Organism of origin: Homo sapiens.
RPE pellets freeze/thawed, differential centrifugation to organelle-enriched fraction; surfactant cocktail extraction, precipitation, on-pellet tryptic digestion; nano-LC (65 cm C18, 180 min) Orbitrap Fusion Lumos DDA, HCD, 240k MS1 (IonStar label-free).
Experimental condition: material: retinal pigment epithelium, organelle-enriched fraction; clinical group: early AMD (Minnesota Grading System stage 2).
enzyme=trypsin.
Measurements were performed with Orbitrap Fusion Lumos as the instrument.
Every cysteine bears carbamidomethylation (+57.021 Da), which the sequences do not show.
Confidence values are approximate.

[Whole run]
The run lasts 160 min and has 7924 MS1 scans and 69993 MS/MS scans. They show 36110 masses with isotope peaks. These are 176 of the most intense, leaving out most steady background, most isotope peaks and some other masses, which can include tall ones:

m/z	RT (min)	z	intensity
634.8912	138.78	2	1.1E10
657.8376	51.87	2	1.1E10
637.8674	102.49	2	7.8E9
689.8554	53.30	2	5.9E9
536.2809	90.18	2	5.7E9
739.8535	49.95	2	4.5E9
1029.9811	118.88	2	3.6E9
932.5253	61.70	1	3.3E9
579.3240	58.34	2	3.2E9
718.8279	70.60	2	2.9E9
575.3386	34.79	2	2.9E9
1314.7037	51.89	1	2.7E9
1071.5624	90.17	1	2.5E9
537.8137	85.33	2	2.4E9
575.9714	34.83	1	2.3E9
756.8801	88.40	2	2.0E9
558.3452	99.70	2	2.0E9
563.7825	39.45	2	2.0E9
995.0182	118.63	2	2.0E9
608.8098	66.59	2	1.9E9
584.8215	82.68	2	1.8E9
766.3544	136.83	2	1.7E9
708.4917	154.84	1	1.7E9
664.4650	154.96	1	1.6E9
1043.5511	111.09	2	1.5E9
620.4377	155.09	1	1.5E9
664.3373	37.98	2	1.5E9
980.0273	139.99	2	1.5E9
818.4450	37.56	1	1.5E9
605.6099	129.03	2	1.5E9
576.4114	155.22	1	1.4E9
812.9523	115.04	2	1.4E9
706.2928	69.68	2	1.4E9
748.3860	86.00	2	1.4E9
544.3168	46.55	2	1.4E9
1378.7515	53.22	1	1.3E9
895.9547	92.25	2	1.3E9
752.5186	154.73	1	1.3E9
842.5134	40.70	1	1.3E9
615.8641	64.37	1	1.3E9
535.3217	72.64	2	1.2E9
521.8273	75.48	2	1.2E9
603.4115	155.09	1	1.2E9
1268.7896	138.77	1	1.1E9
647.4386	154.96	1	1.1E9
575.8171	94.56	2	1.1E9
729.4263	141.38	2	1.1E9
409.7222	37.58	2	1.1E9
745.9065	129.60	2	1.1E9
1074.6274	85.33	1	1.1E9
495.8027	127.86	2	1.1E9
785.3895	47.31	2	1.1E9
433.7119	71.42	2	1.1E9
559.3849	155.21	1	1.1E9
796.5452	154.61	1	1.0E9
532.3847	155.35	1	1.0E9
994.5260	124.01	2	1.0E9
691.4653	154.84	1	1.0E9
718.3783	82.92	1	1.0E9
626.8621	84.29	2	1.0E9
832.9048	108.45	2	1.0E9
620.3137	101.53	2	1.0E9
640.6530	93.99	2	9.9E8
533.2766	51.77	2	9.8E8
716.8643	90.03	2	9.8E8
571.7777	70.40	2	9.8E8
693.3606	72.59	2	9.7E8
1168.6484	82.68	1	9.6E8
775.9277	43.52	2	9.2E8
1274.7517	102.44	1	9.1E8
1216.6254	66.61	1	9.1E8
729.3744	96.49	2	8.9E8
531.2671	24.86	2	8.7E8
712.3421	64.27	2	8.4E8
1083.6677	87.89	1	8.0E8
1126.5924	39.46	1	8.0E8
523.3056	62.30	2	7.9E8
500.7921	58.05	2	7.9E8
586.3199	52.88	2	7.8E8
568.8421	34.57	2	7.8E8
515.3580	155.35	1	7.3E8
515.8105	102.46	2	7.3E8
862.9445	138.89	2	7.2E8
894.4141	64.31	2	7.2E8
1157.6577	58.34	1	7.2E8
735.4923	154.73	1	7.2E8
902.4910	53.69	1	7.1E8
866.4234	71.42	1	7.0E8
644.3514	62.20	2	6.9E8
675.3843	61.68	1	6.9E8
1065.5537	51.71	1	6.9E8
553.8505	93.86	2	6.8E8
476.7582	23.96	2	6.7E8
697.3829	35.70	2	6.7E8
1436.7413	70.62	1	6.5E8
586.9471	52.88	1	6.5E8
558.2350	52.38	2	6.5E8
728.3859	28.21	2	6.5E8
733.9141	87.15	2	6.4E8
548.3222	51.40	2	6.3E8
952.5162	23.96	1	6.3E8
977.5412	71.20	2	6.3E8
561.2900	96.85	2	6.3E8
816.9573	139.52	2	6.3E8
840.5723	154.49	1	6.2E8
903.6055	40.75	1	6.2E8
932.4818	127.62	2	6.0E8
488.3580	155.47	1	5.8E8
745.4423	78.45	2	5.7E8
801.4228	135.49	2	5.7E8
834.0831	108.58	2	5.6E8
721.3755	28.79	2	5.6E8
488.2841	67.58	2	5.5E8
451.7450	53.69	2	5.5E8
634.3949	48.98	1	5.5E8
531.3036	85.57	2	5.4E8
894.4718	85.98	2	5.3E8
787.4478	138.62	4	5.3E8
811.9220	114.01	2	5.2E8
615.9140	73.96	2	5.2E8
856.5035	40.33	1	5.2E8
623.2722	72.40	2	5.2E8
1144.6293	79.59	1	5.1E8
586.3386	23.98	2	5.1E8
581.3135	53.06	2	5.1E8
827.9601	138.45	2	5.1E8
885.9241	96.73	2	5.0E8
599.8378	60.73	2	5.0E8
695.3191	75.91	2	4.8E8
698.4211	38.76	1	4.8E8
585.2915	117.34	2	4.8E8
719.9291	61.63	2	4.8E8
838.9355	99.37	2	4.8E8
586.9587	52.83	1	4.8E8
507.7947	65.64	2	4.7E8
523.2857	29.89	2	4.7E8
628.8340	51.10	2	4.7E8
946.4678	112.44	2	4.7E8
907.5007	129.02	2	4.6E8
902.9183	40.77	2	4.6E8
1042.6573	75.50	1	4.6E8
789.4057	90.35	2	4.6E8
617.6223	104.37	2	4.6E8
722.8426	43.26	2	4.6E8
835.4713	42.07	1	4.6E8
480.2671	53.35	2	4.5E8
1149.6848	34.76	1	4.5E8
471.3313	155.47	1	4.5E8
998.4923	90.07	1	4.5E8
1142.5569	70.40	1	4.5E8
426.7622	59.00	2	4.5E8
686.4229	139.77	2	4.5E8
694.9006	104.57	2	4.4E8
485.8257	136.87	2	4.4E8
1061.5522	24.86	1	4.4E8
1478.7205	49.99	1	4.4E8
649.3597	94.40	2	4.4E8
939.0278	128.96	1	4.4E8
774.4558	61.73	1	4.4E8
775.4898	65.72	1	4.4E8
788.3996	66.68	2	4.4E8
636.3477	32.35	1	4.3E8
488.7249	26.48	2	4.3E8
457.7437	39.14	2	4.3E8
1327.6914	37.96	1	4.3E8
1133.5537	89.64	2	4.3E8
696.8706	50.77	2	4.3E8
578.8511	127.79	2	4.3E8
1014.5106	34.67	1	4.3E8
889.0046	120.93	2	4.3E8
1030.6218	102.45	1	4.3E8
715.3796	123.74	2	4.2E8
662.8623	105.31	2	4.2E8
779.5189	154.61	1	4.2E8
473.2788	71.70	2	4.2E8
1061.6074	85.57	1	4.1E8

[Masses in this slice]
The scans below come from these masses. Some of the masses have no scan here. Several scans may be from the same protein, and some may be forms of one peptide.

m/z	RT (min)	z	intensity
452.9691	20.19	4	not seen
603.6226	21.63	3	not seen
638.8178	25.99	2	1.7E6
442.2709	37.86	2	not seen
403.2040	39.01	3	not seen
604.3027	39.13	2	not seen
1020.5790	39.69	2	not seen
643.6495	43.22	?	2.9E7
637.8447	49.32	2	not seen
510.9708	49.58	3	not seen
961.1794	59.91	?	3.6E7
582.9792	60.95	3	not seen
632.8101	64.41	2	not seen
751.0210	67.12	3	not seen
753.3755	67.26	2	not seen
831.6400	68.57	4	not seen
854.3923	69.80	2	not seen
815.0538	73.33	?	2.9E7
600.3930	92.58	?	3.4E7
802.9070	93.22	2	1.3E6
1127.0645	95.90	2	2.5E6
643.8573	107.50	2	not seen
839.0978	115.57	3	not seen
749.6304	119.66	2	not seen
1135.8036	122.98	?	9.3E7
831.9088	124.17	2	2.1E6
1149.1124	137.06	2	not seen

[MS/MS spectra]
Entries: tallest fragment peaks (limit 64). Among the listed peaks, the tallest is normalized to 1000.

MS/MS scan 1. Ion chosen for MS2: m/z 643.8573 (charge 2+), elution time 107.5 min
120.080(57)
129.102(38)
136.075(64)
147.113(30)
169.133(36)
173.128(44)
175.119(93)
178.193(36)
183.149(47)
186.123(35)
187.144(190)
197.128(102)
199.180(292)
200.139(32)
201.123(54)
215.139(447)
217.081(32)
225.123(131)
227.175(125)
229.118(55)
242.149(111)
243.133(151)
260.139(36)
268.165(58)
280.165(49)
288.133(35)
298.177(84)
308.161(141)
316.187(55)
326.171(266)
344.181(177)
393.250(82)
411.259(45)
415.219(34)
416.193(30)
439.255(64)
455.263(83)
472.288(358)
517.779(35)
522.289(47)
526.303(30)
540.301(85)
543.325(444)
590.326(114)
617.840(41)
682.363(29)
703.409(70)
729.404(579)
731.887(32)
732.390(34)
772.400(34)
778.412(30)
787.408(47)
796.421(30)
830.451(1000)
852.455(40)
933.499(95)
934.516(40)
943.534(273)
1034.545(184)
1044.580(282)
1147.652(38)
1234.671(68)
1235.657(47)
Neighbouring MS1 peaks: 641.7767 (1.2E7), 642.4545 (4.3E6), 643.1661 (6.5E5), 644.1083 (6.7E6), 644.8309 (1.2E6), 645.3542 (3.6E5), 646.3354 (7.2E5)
Best candidate: ELTITWAPLSR
Probability correct: 0.99
From: Contactin-1 (CNTN1, Q12860)
Matched peaks: internal LS-CO 173.128, y1 175.119, internal LS 201.123, a2 215.139, b2-H2O 225.123, b2 243.133, internal TW-CO 260.139, internal PLS-H2O 280.165, internal TW 288.133, internal PLS 298.177, a3 316.187, b3-H2O 326.171, b3 344.181, b4-H2O 439.255, y4-NH3 455.263, y4 472.288, y5-NH3 526.303, b5-H2O 540.301, y5 543.325, y6 729.404, y7 830.451, y8 943.534, y9 1044.580

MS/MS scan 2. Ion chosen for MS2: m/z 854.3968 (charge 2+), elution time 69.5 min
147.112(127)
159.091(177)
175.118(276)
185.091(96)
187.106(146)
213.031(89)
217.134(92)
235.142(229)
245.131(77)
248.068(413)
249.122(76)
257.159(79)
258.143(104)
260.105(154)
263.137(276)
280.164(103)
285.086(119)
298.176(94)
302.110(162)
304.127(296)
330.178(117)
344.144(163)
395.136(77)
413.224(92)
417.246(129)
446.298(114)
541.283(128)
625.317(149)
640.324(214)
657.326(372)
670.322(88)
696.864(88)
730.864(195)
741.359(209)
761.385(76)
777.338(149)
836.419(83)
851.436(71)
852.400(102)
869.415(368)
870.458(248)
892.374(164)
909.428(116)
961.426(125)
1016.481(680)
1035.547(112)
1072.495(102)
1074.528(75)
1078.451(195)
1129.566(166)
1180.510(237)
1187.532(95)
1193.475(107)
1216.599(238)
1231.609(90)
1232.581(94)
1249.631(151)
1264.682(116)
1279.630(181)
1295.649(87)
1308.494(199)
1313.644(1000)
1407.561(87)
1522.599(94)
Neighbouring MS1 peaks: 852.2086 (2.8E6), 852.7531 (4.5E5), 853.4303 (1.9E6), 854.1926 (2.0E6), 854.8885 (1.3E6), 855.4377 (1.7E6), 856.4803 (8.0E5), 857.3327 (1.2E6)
Best candidate: SCFPSLFQAEQTHR
Probability correct: 0.99
From: Protoporphyrinogen oxidase (PPOX, P50336)
Matched peaks: y1 175.118, internal PS 185.091, b2 248.068, internal PSL-H2O 280.164, internal PSL 298.176, b3 395.136, y3 413.224, y4 541.283, y11 2+ 657.326, y5 670.322, y12 2+ 730.864, y6 741.359, y7 869.415, y8 1016.481, y9 1129.566, y10 1216.599, y11-H2O 1295.649, y11 1313.644

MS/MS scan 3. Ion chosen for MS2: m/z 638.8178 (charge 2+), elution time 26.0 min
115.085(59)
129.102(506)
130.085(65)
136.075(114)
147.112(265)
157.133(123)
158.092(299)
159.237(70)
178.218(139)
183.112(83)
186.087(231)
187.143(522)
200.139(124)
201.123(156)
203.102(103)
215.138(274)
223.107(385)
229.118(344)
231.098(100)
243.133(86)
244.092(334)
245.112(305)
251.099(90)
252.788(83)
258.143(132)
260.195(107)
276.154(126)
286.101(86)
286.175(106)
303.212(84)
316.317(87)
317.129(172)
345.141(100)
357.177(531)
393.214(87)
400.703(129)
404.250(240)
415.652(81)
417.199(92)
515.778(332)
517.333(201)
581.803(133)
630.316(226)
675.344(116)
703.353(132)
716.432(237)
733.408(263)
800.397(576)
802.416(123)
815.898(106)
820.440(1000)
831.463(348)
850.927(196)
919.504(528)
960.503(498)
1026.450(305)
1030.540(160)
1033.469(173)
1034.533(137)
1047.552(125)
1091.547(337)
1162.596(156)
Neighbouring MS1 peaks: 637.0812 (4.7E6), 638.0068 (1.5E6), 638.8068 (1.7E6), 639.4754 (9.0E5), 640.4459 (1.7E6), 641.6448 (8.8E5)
Best candidate: NAMEDAQTLRK
Probability correct: 0.99
From: Annexin A4 (ANXA4, P09525)
Matched peaks: y1-H2O 129.102, y1-NH3 130.085, y1 147.112, a2 158.092, b2 186.087, y2 303.212, b3 317.129, y10 2+ 581.803, p-NH3 2+ 630.316, y6 716.432, y7 831.463, y8 960.503, y9 1091.547, y10 1162.596

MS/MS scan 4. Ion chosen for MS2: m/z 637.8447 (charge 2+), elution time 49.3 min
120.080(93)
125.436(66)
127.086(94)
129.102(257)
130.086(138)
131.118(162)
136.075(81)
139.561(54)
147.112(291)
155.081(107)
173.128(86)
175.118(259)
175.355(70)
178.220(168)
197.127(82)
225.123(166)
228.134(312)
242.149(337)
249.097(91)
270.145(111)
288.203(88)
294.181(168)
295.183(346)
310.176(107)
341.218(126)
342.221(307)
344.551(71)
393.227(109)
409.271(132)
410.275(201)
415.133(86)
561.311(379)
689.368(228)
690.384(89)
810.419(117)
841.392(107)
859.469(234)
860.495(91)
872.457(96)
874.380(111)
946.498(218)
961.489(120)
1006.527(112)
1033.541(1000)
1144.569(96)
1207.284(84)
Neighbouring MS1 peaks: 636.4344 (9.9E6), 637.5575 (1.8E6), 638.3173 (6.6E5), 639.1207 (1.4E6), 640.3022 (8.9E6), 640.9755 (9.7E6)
Best candidate: LQSSGIQPAAFR
Probability correct: 0.99
From: Opticin (OPTC, Q9UBM4)
Matched peaks: F immonium 120.080, y1 175.118, b2-NH3 225.123, b2 242.149, y3 393.227, y5 561.311, y6 689.368, y8 859.469, y9 946.498, y10 1033.541, y11-NH3 1144.569

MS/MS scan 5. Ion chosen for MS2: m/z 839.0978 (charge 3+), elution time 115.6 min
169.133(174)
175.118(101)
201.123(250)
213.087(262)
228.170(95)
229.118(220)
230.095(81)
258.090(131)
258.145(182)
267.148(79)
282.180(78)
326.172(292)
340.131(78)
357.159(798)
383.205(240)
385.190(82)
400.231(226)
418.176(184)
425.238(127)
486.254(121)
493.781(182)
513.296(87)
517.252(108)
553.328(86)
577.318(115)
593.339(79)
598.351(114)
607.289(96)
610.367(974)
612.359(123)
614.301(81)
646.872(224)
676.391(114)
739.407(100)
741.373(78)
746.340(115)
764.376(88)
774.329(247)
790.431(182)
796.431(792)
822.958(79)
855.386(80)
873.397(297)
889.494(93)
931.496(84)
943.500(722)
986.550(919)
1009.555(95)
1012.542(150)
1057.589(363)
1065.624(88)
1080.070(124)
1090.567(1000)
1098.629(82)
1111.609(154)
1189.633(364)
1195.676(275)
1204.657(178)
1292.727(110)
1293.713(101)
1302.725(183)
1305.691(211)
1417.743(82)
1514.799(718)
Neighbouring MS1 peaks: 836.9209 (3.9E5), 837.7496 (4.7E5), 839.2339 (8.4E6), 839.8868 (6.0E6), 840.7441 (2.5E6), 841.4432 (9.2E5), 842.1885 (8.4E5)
Best candidate: CPVCTGVVKPDIVFFGEPLPQR
Probability correct: 0.99
From: NAD-dependent protein deacetylase sirtuin-3, mitochondrial (SIRT3, Q9NTG7)
Matched peaks: y1 175.118, internal PD 213.087, internal VK 228.170, a2 230.095, b2 258.090, internal TGV 258.145, internal PDI 326.172, b3 357.159, y3-NH3 383.205, y3 400.231, internal VCTG 418.176, internal PDIV 425.238, y5-NH3 593.339, b11 2+ 607.289, y5 610.367, internal PVCTGV 614.301, y6 739.407, b7 774.329, y7 796.431, b8-H2O 855.386, b8 873.397, y8 943.500, y19 2+ 1080.070, y9 1090.567, y10 1189.633, y11 1302.725, y12 1417.743, y13 1514.799
Looks chimeric with: VETGVLKPGMVVTFAPVNVTTEVK (3+, m/z 839.13): b2 229.118, b5 486.254, y5 577.318, y6 676.391, y7 790.431, y8 889.494, y9 986.550, y10 1057.589, y11 1204.657

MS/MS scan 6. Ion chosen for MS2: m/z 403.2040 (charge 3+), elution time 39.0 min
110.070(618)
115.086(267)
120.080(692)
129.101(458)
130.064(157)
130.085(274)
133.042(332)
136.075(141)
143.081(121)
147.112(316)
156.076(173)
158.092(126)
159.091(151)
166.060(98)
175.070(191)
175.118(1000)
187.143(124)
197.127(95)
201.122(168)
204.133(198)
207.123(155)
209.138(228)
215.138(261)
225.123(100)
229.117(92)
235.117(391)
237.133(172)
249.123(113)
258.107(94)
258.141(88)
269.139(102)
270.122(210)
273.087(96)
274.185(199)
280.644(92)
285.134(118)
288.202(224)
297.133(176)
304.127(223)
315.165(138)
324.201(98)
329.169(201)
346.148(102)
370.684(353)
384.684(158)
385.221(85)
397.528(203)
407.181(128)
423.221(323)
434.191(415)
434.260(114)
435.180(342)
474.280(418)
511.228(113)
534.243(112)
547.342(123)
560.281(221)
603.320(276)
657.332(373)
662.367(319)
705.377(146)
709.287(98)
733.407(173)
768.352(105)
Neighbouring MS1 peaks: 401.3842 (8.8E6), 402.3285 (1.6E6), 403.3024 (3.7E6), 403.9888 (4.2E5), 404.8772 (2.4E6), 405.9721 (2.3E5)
Best candidate: QWHVPHFEK
Probability correct: 0.98
From: Spermatogenesis-associated protein 20 (SPATA20, Q8TB22)
Matched peaks: H immonium 110.070, F immonium 120.080, y1-H2O 129.101, y1-NH3 130.085, y1 147.112, W immonium 159.091, y2-H2O 258.141, y4 2+ 280.644, b2-H2O 297.133, y5 2+ 329.169, b6-NH3 2+ 384.684, p-NH3 3+ 397.528, y3 423.221, b3-H2O 434.191, b3-NH3 435.180, internal PHFE 511.228, b4-NH3 534.243, y4 560.281, y5 657.332, b6-NH3 768.352

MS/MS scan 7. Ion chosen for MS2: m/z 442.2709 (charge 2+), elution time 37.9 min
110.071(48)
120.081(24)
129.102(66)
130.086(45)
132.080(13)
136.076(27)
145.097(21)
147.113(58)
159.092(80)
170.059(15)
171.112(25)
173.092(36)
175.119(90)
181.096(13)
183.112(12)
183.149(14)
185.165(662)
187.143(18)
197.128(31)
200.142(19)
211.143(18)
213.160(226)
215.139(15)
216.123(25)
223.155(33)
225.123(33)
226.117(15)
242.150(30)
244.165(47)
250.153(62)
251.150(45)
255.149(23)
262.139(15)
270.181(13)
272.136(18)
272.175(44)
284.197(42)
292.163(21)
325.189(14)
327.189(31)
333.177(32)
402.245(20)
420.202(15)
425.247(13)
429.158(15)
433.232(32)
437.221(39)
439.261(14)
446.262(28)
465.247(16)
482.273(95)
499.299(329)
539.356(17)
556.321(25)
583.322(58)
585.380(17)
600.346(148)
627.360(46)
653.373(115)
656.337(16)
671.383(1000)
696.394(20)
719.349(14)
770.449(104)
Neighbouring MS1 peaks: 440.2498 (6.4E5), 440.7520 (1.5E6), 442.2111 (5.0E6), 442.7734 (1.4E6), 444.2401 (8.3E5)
Best candidate: LVAASVPAR
Probability correct: 0.90
From: Lysophosphatidic acid receptor 5 (LPAR5, Q9H1C0)
Matched peaks: internal VA 171.112, y1 175.119, a2 185.165, internal VP 197.128, b2 213.160, internal VAA 242.150, b3 284.197, y6-NH3 2+ 292.163, y7-H2O 2+ 327.189, y4-NH3 425.247, y6-NH3 583.322, y6 600.346, y7-H2O 653.373, y7 671.383, y8 770.449

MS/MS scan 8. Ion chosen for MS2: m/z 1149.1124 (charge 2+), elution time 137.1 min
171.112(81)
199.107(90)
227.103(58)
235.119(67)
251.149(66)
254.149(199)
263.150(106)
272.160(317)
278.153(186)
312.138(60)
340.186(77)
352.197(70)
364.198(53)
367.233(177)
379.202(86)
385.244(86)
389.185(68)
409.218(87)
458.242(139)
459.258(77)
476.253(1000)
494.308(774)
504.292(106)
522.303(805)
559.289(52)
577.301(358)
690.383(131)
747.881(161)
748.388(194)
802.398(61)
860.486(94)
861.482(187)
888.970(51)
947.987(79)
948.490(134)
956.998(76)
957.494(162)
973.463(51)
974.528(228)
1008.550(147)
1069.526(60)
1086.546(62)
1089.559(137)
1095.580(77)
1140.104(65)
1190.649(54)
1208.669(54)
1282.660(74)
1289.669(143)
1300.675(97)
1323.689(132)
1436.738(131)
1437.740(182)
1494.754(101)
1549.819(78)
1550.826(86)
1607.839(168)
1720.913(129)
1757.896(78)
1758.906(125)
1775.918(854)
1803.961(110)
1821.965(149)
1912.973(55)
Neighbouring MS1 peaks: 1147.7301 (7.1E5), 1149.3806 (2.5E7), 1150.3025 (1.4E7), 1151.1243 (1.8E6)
Best candidate: GITLHPELFSIDNGLLTPTMK
Probability correct: 0.99
From: Long-chain-fatty-acid--CoA ligase 1 (ACSL1, P33121)
Matched peaks: b2 171.112, internal TP 199.107, internal PE 227.103, internal HP 235.119, internal LH 251.149, b3-H2O 254.149, b3 272.160, y2 278.153, internal PEL 340.186, internal TLH 352.197, b4-H2O 367.233, y3 379.202, b4 385.244, y4-H2O 458.242, y4 476.253, a5 494.308, b5-H2O 504.292, b5 522.303, y5-H2O 559.289, y5 577.301, y6 690.383, b14 2+ 747.881, b7 748.388, y8 860.486, b8 861.482, y17-H2O 2+ 947.987, y17-NH3 2+ 948.490, y17 2+ 956.998, y9-NH3 957.494, y9 974.528, b9 1008.550, y10 1089.559, b10 1095.580, p-H2O 2+ 1140.104, b11-H2O 1190.649, b11 1208.669, y12 1289.669, b12 1323.689, y13 1436.738, b13 1437.740, b14 1494.754, y14 1549.819, y14 isotope 1550.826, b15 1607.839, b16 1720.913, y16-H2O 1757.896, y16-NH3 1758.906, y16 1775.918, b17-H2O 1803.961, b17 1821.965, y17 1912.973

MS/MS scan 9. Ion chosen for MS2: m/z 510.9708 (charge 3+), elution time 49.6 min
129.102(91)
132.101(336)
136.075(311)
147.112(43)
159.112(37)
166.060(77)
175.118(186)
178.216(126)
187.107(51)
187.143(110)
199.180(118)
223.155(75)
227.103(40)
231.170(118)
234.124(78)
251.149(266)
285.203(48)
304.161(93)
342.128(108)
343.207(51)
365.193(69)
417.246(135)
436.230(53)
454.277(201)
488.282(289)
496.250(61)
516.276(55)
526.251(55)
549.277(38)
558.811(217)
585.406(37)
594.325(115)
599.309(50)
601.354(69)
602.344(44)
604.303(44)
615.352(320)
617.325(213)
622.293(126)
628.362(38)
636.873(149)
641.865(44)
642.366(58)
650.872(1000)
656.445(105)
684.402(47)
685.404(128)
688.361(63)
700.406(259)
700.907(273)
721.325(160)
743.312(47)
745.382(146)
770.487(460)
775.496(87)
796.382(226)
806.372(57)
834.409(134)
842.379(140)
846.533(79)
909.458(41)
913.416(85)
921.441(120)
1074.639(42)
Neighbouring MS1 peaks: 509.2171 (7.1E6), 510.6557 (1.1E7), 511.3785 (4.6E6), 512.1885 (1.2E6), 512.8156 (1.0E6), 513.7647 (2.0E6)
Best candidate: RKPKPPAPEDLAVI
Probability correct: 0.85
From: Long-chain-fatty-acid--CoA ligase 1 (ACSL1, P33121)
Matched peaks: y1 132.101, y2 231.170, b2 285.203, internal PED 342.128, internal PEDLA 526.251, b10 2+ 558.811, b11 2+ 615.352, b12-H2O 2+ 641.865, b12-H2O 2+ isotope 642.366, b12 2+ 650.872, b13 2+ 700.406, b13 2+ isotope 700.907, b7 775.496

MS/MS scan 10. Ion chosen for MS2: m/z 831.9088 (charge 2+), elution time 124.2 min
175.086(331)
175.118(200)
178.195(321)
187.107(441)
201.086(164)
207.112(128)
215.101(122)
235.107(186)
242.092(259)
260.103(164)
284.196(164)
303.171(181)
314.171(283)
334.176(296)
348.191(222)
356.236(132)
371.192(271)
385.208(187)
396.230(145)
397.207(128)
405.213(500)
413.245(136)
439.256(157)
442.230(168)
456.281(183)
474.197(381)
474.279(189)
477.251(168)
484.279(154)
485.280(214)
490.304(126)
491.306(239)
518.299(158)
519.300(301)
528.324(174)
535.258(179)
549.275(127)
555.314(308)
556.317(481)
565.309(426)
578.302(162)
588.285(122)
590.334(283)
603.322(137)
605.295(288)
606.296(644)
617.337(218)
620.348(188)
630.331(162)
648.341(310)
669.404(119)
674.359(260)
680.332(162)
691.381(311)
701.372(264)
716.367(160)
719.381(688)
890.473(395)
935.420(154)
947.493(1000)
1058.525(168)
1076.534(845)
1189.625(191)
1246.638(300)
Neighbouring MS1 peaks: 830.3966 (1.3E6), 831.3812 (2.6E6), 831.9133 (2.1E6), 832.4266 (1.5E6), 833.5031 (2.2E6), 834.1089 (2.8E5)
Best candidate: [Acetyl]-M[Oxidation]VGAGISTPSGIPDFR
Probability correct: 0.90
From: NAD-dependent protein deacetylase sirtuin-3, mitochondrial (SIRT3, Q9NTG7)
Matched peaks: y1 175.118, b5 474.197, y10-H2O 1058.525, y10 1076.534, y11 1189.625, y12 1246.638

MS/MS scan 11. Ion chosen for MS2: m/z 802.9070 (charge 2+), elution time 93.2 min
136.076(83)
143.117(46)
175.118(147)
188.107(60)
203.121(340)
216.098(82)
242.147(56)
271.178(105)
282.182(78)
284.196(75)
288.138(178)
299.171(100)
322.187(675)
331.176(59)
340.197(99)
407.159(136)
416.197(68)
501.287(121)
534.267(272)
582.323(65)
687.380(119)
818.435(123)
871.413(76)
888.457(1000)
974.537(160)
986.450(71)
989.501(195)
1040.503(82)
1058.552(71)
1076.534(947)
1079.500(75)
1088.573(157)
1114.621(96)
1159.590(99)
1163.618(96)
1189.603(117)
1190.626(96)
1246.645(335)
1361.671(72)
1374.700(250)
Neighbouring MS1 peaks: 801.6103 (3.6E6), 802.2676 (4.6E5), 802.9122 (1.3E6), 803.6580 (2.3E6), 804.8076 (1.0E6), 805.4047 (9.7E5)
Against scan 10, the neutral mass is about 58.00 Da lighter. Recurring here: that scan's y1, y10 and y12. Shifted by that mass: scan 10's b5 to 416.197.
Best candidate: MVGAGISTPSGIPDFR
Probability correct: 0.99
From: NAD-dependent protein deacetylase sirtuin-3, mitochondrial (SIRT3, Q9NTG7)
Matched peaks: y1 175.118, a2 203.121, b3 288.138, internal GAGI 299.171, y2 322.187, b5 416.197, y4 534.267, y8 888.457, y9 989.501, y10 1076.534, y12 1246.645, y14 1374.700

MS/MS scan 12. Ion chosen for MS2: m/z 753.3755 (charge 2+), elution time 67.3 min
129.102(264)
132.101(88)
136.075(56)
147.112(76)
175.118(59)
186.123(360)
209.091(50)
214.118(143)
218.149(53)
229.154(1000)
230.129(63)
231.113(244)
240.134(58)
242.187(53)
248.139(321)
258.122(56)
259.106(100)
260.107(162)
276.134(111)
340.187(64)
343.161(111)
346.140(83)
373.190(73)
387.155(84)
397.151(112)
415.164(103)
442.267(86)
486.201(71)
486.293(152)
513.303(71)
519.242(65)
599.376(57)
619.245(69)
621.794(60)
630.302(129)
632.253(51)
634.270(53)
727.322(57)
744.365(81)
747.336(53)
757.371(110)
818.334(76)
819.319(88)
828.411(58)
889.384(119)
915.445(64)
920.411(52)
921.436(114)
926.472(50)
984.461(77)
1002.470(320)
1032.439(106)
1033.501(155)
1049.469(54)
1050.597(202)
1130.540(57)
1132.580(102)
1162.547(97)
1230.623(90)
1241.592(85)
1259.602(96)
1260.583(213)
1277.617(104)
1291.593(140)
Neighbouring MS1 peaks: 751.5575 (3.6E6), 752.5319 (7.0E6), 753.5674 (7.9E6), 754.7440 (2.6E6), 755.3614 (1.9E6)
Best candidate: QFSSADEAALKEPI
Probability correct: 0.85
From: Methylcrotonoyl-CoA carboxylase beta chain, mitochondrial (MCCC2, Q9HCC0)
Matched peaks: y1 132.101, y2 229.154, internal LK 242.187, a2 248.139, b2-H2O 258.122, b2-NH3 259.106, b2 276.134, y3-H2O 340.187, b3-NH3 346.140, internal ALKE 442.267, y4 486.293, y5 599.376, b6-NH3 619.245, b12-H2O 2+ 630.302, p-H2O 2+ 744.365, b8-H2O 818.334, b8-NH3 819.319, b11-H2O 1130.540, y12 1230.623, b12-H2O 1259.602, b12-NH3 1260.583, b12 1277.617

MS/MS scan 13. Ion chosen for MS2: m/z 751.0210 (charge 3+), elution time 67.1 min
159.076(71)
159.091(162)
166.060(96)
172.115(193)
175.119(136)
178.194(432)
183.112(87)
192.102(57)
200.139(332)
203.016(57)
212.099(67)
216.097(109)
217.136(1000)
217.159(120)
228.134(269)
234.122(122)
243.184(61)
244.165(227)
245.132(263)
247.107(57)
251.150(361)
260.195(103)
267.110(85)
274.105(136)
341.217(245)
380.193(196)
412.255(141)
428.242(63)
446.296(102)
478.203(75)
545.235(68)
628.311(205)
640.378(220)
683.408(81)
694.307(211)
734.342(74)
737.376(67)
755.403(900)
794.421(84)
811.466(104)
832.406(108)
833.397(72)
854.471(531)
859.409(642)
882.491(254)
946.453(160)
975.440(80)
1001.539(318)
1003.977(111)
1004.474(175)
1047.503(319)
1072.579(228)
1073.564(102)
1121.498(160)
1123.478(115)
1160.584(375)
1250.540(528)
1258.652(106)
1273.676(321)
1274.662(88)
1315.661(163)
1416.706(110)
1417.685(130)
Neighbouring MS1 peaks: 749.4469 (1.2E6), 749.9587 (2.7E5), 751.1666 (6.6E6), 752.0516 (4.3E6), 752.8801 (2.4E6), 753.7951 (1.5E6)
Best candidate: none found

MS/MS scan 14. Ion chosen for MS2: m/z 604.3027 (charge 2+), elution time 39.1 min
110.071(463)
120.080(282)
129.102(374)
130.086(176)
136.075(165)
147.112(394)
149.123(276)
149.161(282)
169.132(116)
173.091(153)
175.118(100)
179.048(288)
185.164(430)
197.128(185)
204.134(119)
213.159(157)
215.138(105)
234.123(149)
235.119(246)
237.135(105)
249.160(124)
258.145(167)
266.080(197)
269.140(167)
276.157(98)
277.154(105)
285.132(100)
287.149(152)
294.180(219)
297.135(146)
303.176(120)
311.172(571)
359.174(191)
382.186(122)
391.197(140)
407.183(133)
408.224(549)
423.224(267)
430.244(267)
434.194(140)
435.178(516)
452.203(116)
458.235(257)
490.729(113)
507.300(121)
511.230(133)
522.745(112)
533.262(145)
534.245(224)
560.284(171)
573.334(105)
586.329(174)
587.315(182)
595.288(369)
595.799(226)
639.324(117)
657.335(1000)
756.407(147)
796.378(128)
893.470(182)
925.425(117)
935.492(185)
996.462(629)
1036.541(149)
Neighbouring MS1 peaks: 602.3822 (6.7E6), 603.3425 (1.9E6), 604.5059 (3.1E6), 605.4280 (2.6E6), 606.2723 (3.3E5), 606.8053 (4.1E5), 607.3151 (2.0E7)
Same neutral mass as scan 6, at another charge and at about the same time. Shared peaks include scan 6's y1, y3, y4 and y5.
Best candidate: QWHVPHFEK
Probability correct: 0.99
From: Spermatogenesis-associated protein 20 (SPATA20, Q8TB22)
Matched peaks: H immonium 110.071, F immonium 120.080, y1-H2O 129.102, y1-NH3 130.086, y1 147.112, y2-H2O 258.145, y2 276.157, a2 287.149, b2-H2O 297.135, internal PHF 382.186, y3 423.224, b3-H2O 434.194, b3-NH3 435.178, b3 452.203, internal PHFE 511.230, b8-NH3 2+ 522.745, b4-H2O 533.262, b4-NH3 534.245, y4 560.284, p-H2O 2+ 595.288, p-NH3 2+ 595.799, y5-H2O 639.324, y5 657.335, y6 756.407, y7 893.470

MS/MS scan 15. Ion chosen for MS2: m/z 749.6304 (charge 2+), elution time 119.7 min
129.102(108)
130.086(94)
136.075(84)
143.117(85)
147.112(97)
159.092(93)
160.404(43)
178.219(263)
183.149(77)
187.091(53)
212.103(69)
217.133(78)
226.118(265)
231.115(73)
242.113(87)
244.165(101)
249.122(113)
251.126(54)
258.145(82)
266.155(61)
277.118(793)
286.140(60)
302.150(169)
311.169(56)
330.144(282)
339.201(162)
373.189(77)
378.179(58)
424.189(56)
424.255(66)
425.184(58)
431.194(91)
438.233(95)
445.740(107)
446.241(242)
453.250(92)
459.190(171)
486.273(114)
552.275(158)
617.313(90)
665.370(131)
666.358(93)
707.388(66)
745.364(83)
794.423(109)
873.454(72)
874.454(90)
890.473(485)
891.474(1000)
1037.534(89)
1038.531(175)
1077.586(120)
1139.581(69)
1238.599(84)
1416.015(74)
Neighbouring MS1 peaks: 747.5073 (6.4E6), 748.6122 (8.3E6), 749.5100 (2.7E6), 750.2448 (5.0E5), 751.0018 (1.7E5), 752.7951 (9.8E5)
Best candidate: no confident match

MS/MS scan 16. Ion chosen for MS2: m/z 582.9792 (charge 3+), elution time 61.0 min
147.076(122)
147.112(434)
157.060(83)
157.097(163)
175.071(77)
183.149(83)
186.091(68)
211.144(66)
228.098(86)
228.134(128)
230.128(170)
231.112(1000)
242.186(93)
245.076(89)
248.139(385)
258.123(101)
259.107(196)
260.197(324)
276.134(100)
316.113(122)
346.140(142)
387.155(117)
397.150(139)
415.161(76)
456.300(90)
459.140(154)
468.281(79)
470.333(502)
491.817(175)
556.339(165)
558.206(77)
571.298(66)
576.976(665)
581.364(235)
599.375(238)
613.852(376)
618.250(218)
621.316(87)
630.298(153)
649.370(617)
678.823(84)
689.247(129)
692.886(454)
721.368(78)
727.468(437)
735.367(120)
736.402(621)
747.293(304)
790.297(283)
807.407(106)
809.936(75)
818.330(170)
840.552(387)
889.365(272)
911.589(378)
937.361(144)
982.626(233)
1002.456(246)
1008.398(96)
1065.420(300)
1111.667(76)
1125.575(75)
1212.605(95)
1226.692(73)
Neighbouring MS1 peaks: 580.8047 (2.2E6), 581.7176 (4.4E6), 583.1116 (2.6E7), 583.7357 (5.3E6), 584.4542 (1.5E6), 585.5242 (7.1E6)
Compared with scan 12, the neutral mass is about 241.18 Da heavier. The peaks in common include that scan's b2. Moved by the same mass: scan 12's y2 to 470.333 (y4 here), y4 to 727.468 (y6 here), y5 to 840.552 (y7 here).
Best candidate: QFSSADEAALKEPIIK
Probability correct: 0.99
From: Methylcrotonoyl-CoA carboxylase beta chain, mitochondrial (MCCC2, Q9HCC0)
Matched peaks: internal SS-CO 147.076, y1 147.112, internal SS-H2O 157.060, internal SS 175.071, internal PI-CO 183.149, internal PI 211.144, y2-H2O 242.186, internal DE 245.076, a2 248.139, b2-H2O 258.123, b2-NH3 259.107, y2 260.197, b2 276.134, internal ADE 316.113, b3-NH3 346.140, y8 2+ 456.300, internal LKEP 468.281, y4 470.333, y9 2+ 491.817, y10 2+ 556.339, p-H2O 3+ 576.976, y5-H2O 581.364, y5 599.375, y11 2+ 613.852, b6-H2O 618.250, b12-H2O 2+ 630.298, y12 2+ 649.370, b13-H2O 2+ 678.823, y13 2+ 692.886, y6 727.468, b14-H2O 2+ 735.367, y14 2+ 736.402, b7-H2O 747.293, y15 2+ 809.936, b8-H2O 818.330, y7 840.552, b9-H2O 889.365, y8 911.589, y9 982.626, b10-H2O 1002.456, y10 1111.667, y11 1226.692

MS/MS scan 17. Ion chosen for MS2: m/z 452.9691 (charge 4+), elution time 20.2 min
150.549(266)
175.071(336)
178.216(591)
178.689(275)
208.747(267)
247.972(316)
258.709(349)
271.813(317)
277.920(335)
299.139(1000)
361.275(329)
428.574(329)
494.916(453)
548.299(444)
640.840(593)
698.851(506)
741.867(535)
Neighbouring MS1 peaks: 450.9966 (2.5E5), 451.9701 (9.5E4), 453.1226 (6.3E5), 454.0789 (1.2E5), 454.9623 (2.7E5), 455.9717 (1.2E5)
Best candidate: YYSDGQHRPPPAQHR
Probability correct: 0.60
From: Claudin-23 (CLDN23, Q96B33), if the peptide is right
Matched peaks: a2 299.139, y13 3+ 494.916, y9 2+ 548.299, y11 2+ 640.840, y13 2+ 741.867

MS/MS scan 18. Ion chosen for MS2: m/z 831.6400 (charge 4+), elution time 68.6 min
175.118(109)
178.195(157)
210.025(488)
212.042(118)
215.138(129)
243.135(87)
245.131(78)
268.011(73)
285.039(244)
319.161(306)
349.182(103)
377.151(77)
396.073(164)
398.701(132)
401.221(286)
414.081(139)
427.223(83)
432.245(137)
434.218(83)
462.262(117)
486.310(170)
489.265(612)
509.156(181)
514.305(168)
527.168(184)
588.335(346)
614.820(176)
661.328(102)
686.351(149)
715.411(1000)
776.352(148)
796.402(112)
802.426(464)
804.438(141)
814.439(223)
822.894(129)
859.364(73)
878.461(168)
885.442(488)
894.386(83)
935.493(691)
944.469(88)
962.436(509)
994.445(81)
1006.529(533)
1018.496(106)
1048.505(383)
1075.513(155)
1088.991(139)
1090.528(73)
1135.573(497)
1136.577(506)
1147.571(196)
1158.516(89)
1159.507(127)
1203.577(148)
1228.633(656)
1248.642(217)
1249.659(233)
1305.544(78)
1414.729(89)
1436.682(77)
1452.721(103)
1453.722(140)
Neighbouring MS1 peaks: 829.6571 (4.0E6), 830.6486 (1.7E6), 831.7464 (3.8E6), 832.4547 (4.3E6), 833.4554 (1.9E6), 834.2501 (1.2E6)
Best candidate: RLEDQATAYVCENQACSVPITDPCELRK
Probability correct: 0.90
From: Spermatogenesis-associated protein 20 (SPATA20, Q8TB22)
Matched peaks: b7-H2O 2+ 398.701, b8-H2O 2+ 434.218, y10 2+ 614.820, y6 802.426, b8 885.442, y8 1018.496, b9 1048.505, y18 2+ 1088.991, b10 1147.571, y10 1228.633, y12 1414.729
Looks chimeric with: LVTM[Oxidation]QIWDTAGQER (2+, m/z 832.41): y1 175.118, y6 661.328, y7 776.352, y8 962.436, y9 1075.513, y10 1203.577

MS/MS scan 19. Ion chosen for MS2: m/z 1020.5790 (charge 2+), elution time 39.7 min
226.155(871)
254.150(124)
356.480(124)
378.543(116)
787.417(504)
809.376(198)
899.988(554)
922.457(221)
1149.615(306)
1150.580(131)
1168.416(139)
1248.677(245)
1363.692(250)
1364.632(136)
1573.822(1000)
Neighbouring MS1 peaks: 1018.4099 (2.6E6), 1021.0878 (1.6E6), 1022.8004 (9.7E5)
Best candidate: LKPKPIDVQVITHHMQR
Probability correct: 0.90
From: Actin-related protein 3 (ACTR3, P61158)
Matched peaks: internal KP 226.155, y13 2+ 787.417, y6 809.376, y15 2+ 899.988, y7 922.457, y9 1149.615, y10 1248.677, y11 1363.692, y13 1573.822

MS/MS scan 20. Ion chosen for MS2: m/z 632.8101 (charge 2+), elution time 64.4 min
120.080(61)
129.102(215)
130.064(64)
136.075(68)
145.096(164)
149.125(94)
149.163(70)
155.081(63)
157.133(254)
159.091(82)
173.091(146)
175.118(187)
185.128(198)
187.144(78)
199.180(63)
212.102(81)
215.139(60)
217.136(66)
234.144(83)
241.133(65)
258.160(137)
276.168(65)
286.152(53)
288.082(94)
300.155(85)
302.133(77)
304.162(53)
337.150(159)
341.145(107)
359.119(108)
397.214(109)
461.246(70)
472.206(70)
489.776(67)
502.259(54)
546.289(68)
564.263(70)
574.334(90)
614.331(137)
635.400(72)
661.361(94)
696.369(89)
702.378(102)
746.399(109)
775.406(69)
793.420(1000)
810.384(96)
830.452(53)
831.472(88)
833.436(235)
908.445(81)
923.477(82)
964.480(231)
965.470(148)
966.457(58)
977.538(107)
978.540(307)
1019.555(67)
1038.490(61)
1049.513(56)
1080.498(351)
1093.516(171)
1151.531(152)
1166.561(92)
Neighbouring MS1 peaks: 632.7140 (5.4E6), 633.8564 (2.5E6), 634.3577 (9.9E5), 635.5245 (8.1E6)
Best candidate: LADGDPSSFLSR
Probability correct: 0.99
From: Spermatogenesis-associated protein 20 (SPATA20, Q8TB22)
Matched peaks: F immonium 120.080, a2 157.133, y1 175.118, b2 185.128, internal DGD 288.082, b3 300.155, internal ADGD 359.119, y7 2+ 397.214, b5 472.206, y6 696.369, y7-H2O 775.406, y7 793.420, y8 908.445, y9 965.470, y10 1080.498, y11 1151.531

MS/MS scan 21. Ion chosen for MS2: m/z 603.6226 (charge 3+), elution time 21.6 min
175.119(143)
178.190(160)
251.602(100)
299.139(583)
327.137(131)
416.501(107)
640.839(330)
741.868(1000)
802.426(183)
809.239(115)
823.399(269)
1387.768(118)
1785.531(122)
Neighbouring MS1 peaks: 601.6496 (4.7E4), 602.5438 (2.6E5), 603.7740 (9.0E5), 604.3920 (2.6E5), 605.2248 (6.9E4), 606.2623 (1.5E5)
Best candidate: YYSDGQHRPPPAQHR
Probability correct: 0.90
From: Claudin-23 (CLDN23, Q96B33)
Matched peaks: y1 175.119, a2 299.139, b2 327.137, y11 2+ 640.839, y13 2+ 741.868, y7 802.426, y14 2+ 823.399

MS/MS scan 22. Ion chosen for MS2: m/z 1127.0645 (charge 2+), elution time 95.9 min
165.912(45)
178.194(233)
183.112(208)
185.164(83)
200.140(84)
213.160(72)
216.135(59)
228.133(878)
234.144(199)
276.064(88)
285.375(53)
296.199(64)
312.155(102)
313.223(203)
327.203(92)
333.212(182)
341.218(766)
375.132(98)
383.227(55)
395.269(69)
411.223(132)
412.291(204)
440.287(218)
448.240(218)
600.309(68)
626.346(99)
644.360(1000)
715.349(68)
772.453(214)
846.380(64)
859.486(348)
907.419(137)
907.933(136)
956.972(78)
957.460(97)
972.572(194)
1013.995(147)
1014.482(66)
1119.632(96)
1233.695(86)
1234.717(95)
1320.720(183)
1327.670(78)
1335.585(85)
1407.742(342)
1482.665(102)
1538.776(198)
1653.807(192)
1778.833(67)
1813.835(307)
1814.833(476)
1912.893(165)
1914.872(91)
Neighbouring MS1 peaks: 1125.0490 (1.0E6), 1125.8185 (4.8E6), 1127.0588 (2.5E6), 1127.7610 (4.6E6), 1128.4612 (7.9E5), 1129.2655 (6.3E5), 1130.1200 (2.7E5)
Best candidate: GAVLVCDMSSNFLSKPVDVSK
Probability correct: 0.99
From: Phosphoserine aminotransferase (PSAT1, Q9Y617)
Matched peaks: internal VL-CO 185.164, a3 200.140, internal VL 213.160, y2-H2O 216.135, b3 228.133, y2 234.144, internal CD 276.064, internal PVD 312.155, a4 313.223, y3 333.212, b4 341.218, internal VCD 375.132, internal PVDV 411.223, a5 412.291, b5 440.287, y4 448.240, b6 600.309, y6-H2O 626.346, y6 644.360, b7 715.349, y7 772.453, b8 846.380, y8 859.486, y16 2+ 907.419, y17 2+ 956.972, y9 972.572, y10 1119.632, y11 1233.695, y12 1320.720, y13 1407.742, y14 1538.776, y15 1653.807, y16 1813.835, y16 isotope 1814.833, y17 1912.893

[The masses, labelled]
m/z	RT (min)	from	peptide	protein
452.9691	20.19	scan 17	YYSDGQHRPPPAQHR (uncertain)	CLDN23, if the peptide is right
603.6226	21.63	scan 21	YYSDGQHRPPPAQHR	CLDN23
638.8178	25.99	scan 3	NAMEDAQTLRK	ANXA4
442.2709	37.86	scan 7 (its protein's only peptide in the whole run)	LVAASVPAR	LPAR5 (rests on one peptide)
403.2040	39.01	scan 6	QWHVPHFEK	SPATA20
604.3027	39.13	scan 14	QWHVPHFEK	SPATA20
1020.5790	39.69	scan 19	LKPKPIDVQVITHHMQR	ACTR3
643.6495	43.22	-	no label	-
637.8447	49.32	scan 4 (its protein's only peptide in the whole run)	LQSSGIQPAAFR	OPTC (rests on one peptide)
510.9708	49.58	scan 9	RKPKPPAPEDLAVI	ACSL1
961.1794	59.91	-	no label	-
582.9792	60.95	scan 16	QFSSADEAALKEPIIK	MCCC2
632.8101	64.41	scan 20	LADGDPSSFLSR	SPATA20
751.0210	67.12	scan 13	no label	-
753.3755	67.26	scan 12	QFSSADEAALKEPI	MCCC2
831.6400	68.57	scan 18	RLEDQATAYVCENQACSVPITDPCELRK	SPATA20
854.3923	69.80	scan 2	SCFPSLFQAEQTHR	PPOX
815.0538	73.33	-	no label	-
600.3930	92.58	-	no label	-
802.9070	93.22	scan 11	MVGAGISTPSGIPDFR	SIRT3
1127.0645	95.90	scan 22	GAVLVCDMSSNFLSKPVDVSK	PSAT1
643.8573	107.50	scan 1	ELTITWAPLSR	CNTN1
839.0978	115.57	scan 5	CPVCTGVVKPDIVFFGEPLPQR	SIRT3
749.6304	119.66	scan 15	no label	-
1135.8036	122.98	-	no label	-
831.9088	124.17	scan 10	[Acetyl]-M[Oxidation]VGAGISTPSGIPDFR	SIRT3
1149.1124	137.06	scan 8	GITLHPELFSIDNGLLTPTMK	ACSL1

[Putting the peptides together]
- Scans 5, 10 and 11: 2 peptides of NAD-dependent protein deacetylase sirtuin-3, mitochondrial (SIRT3, Q9NTG7). These scans cover residues 143-158 and 280-301 of its 399 residues.
- Scans 6, 14, 18 and 20: 3 peptides of Spermatogenesis-associated protein 20 (SPATA20, Q8TB22). These scans cover residues 325-333, 734-745 and 755-782 of its 786 residues.
- Scans 8 and 9: 2 peptides of Long-chain-fatty-acid--CoA ligase 1 (ACSL1, P33121). These scans cover residues 260-273 and 655-675 of its 698 residues.
- Scans 12 and 16: 2 peptides of Methylcrotonoyl-CoA carboxylase beta chain, mitochondrial (MCCC2, Q9HCC0). These scans cover residues 496-511 of its 563 residues.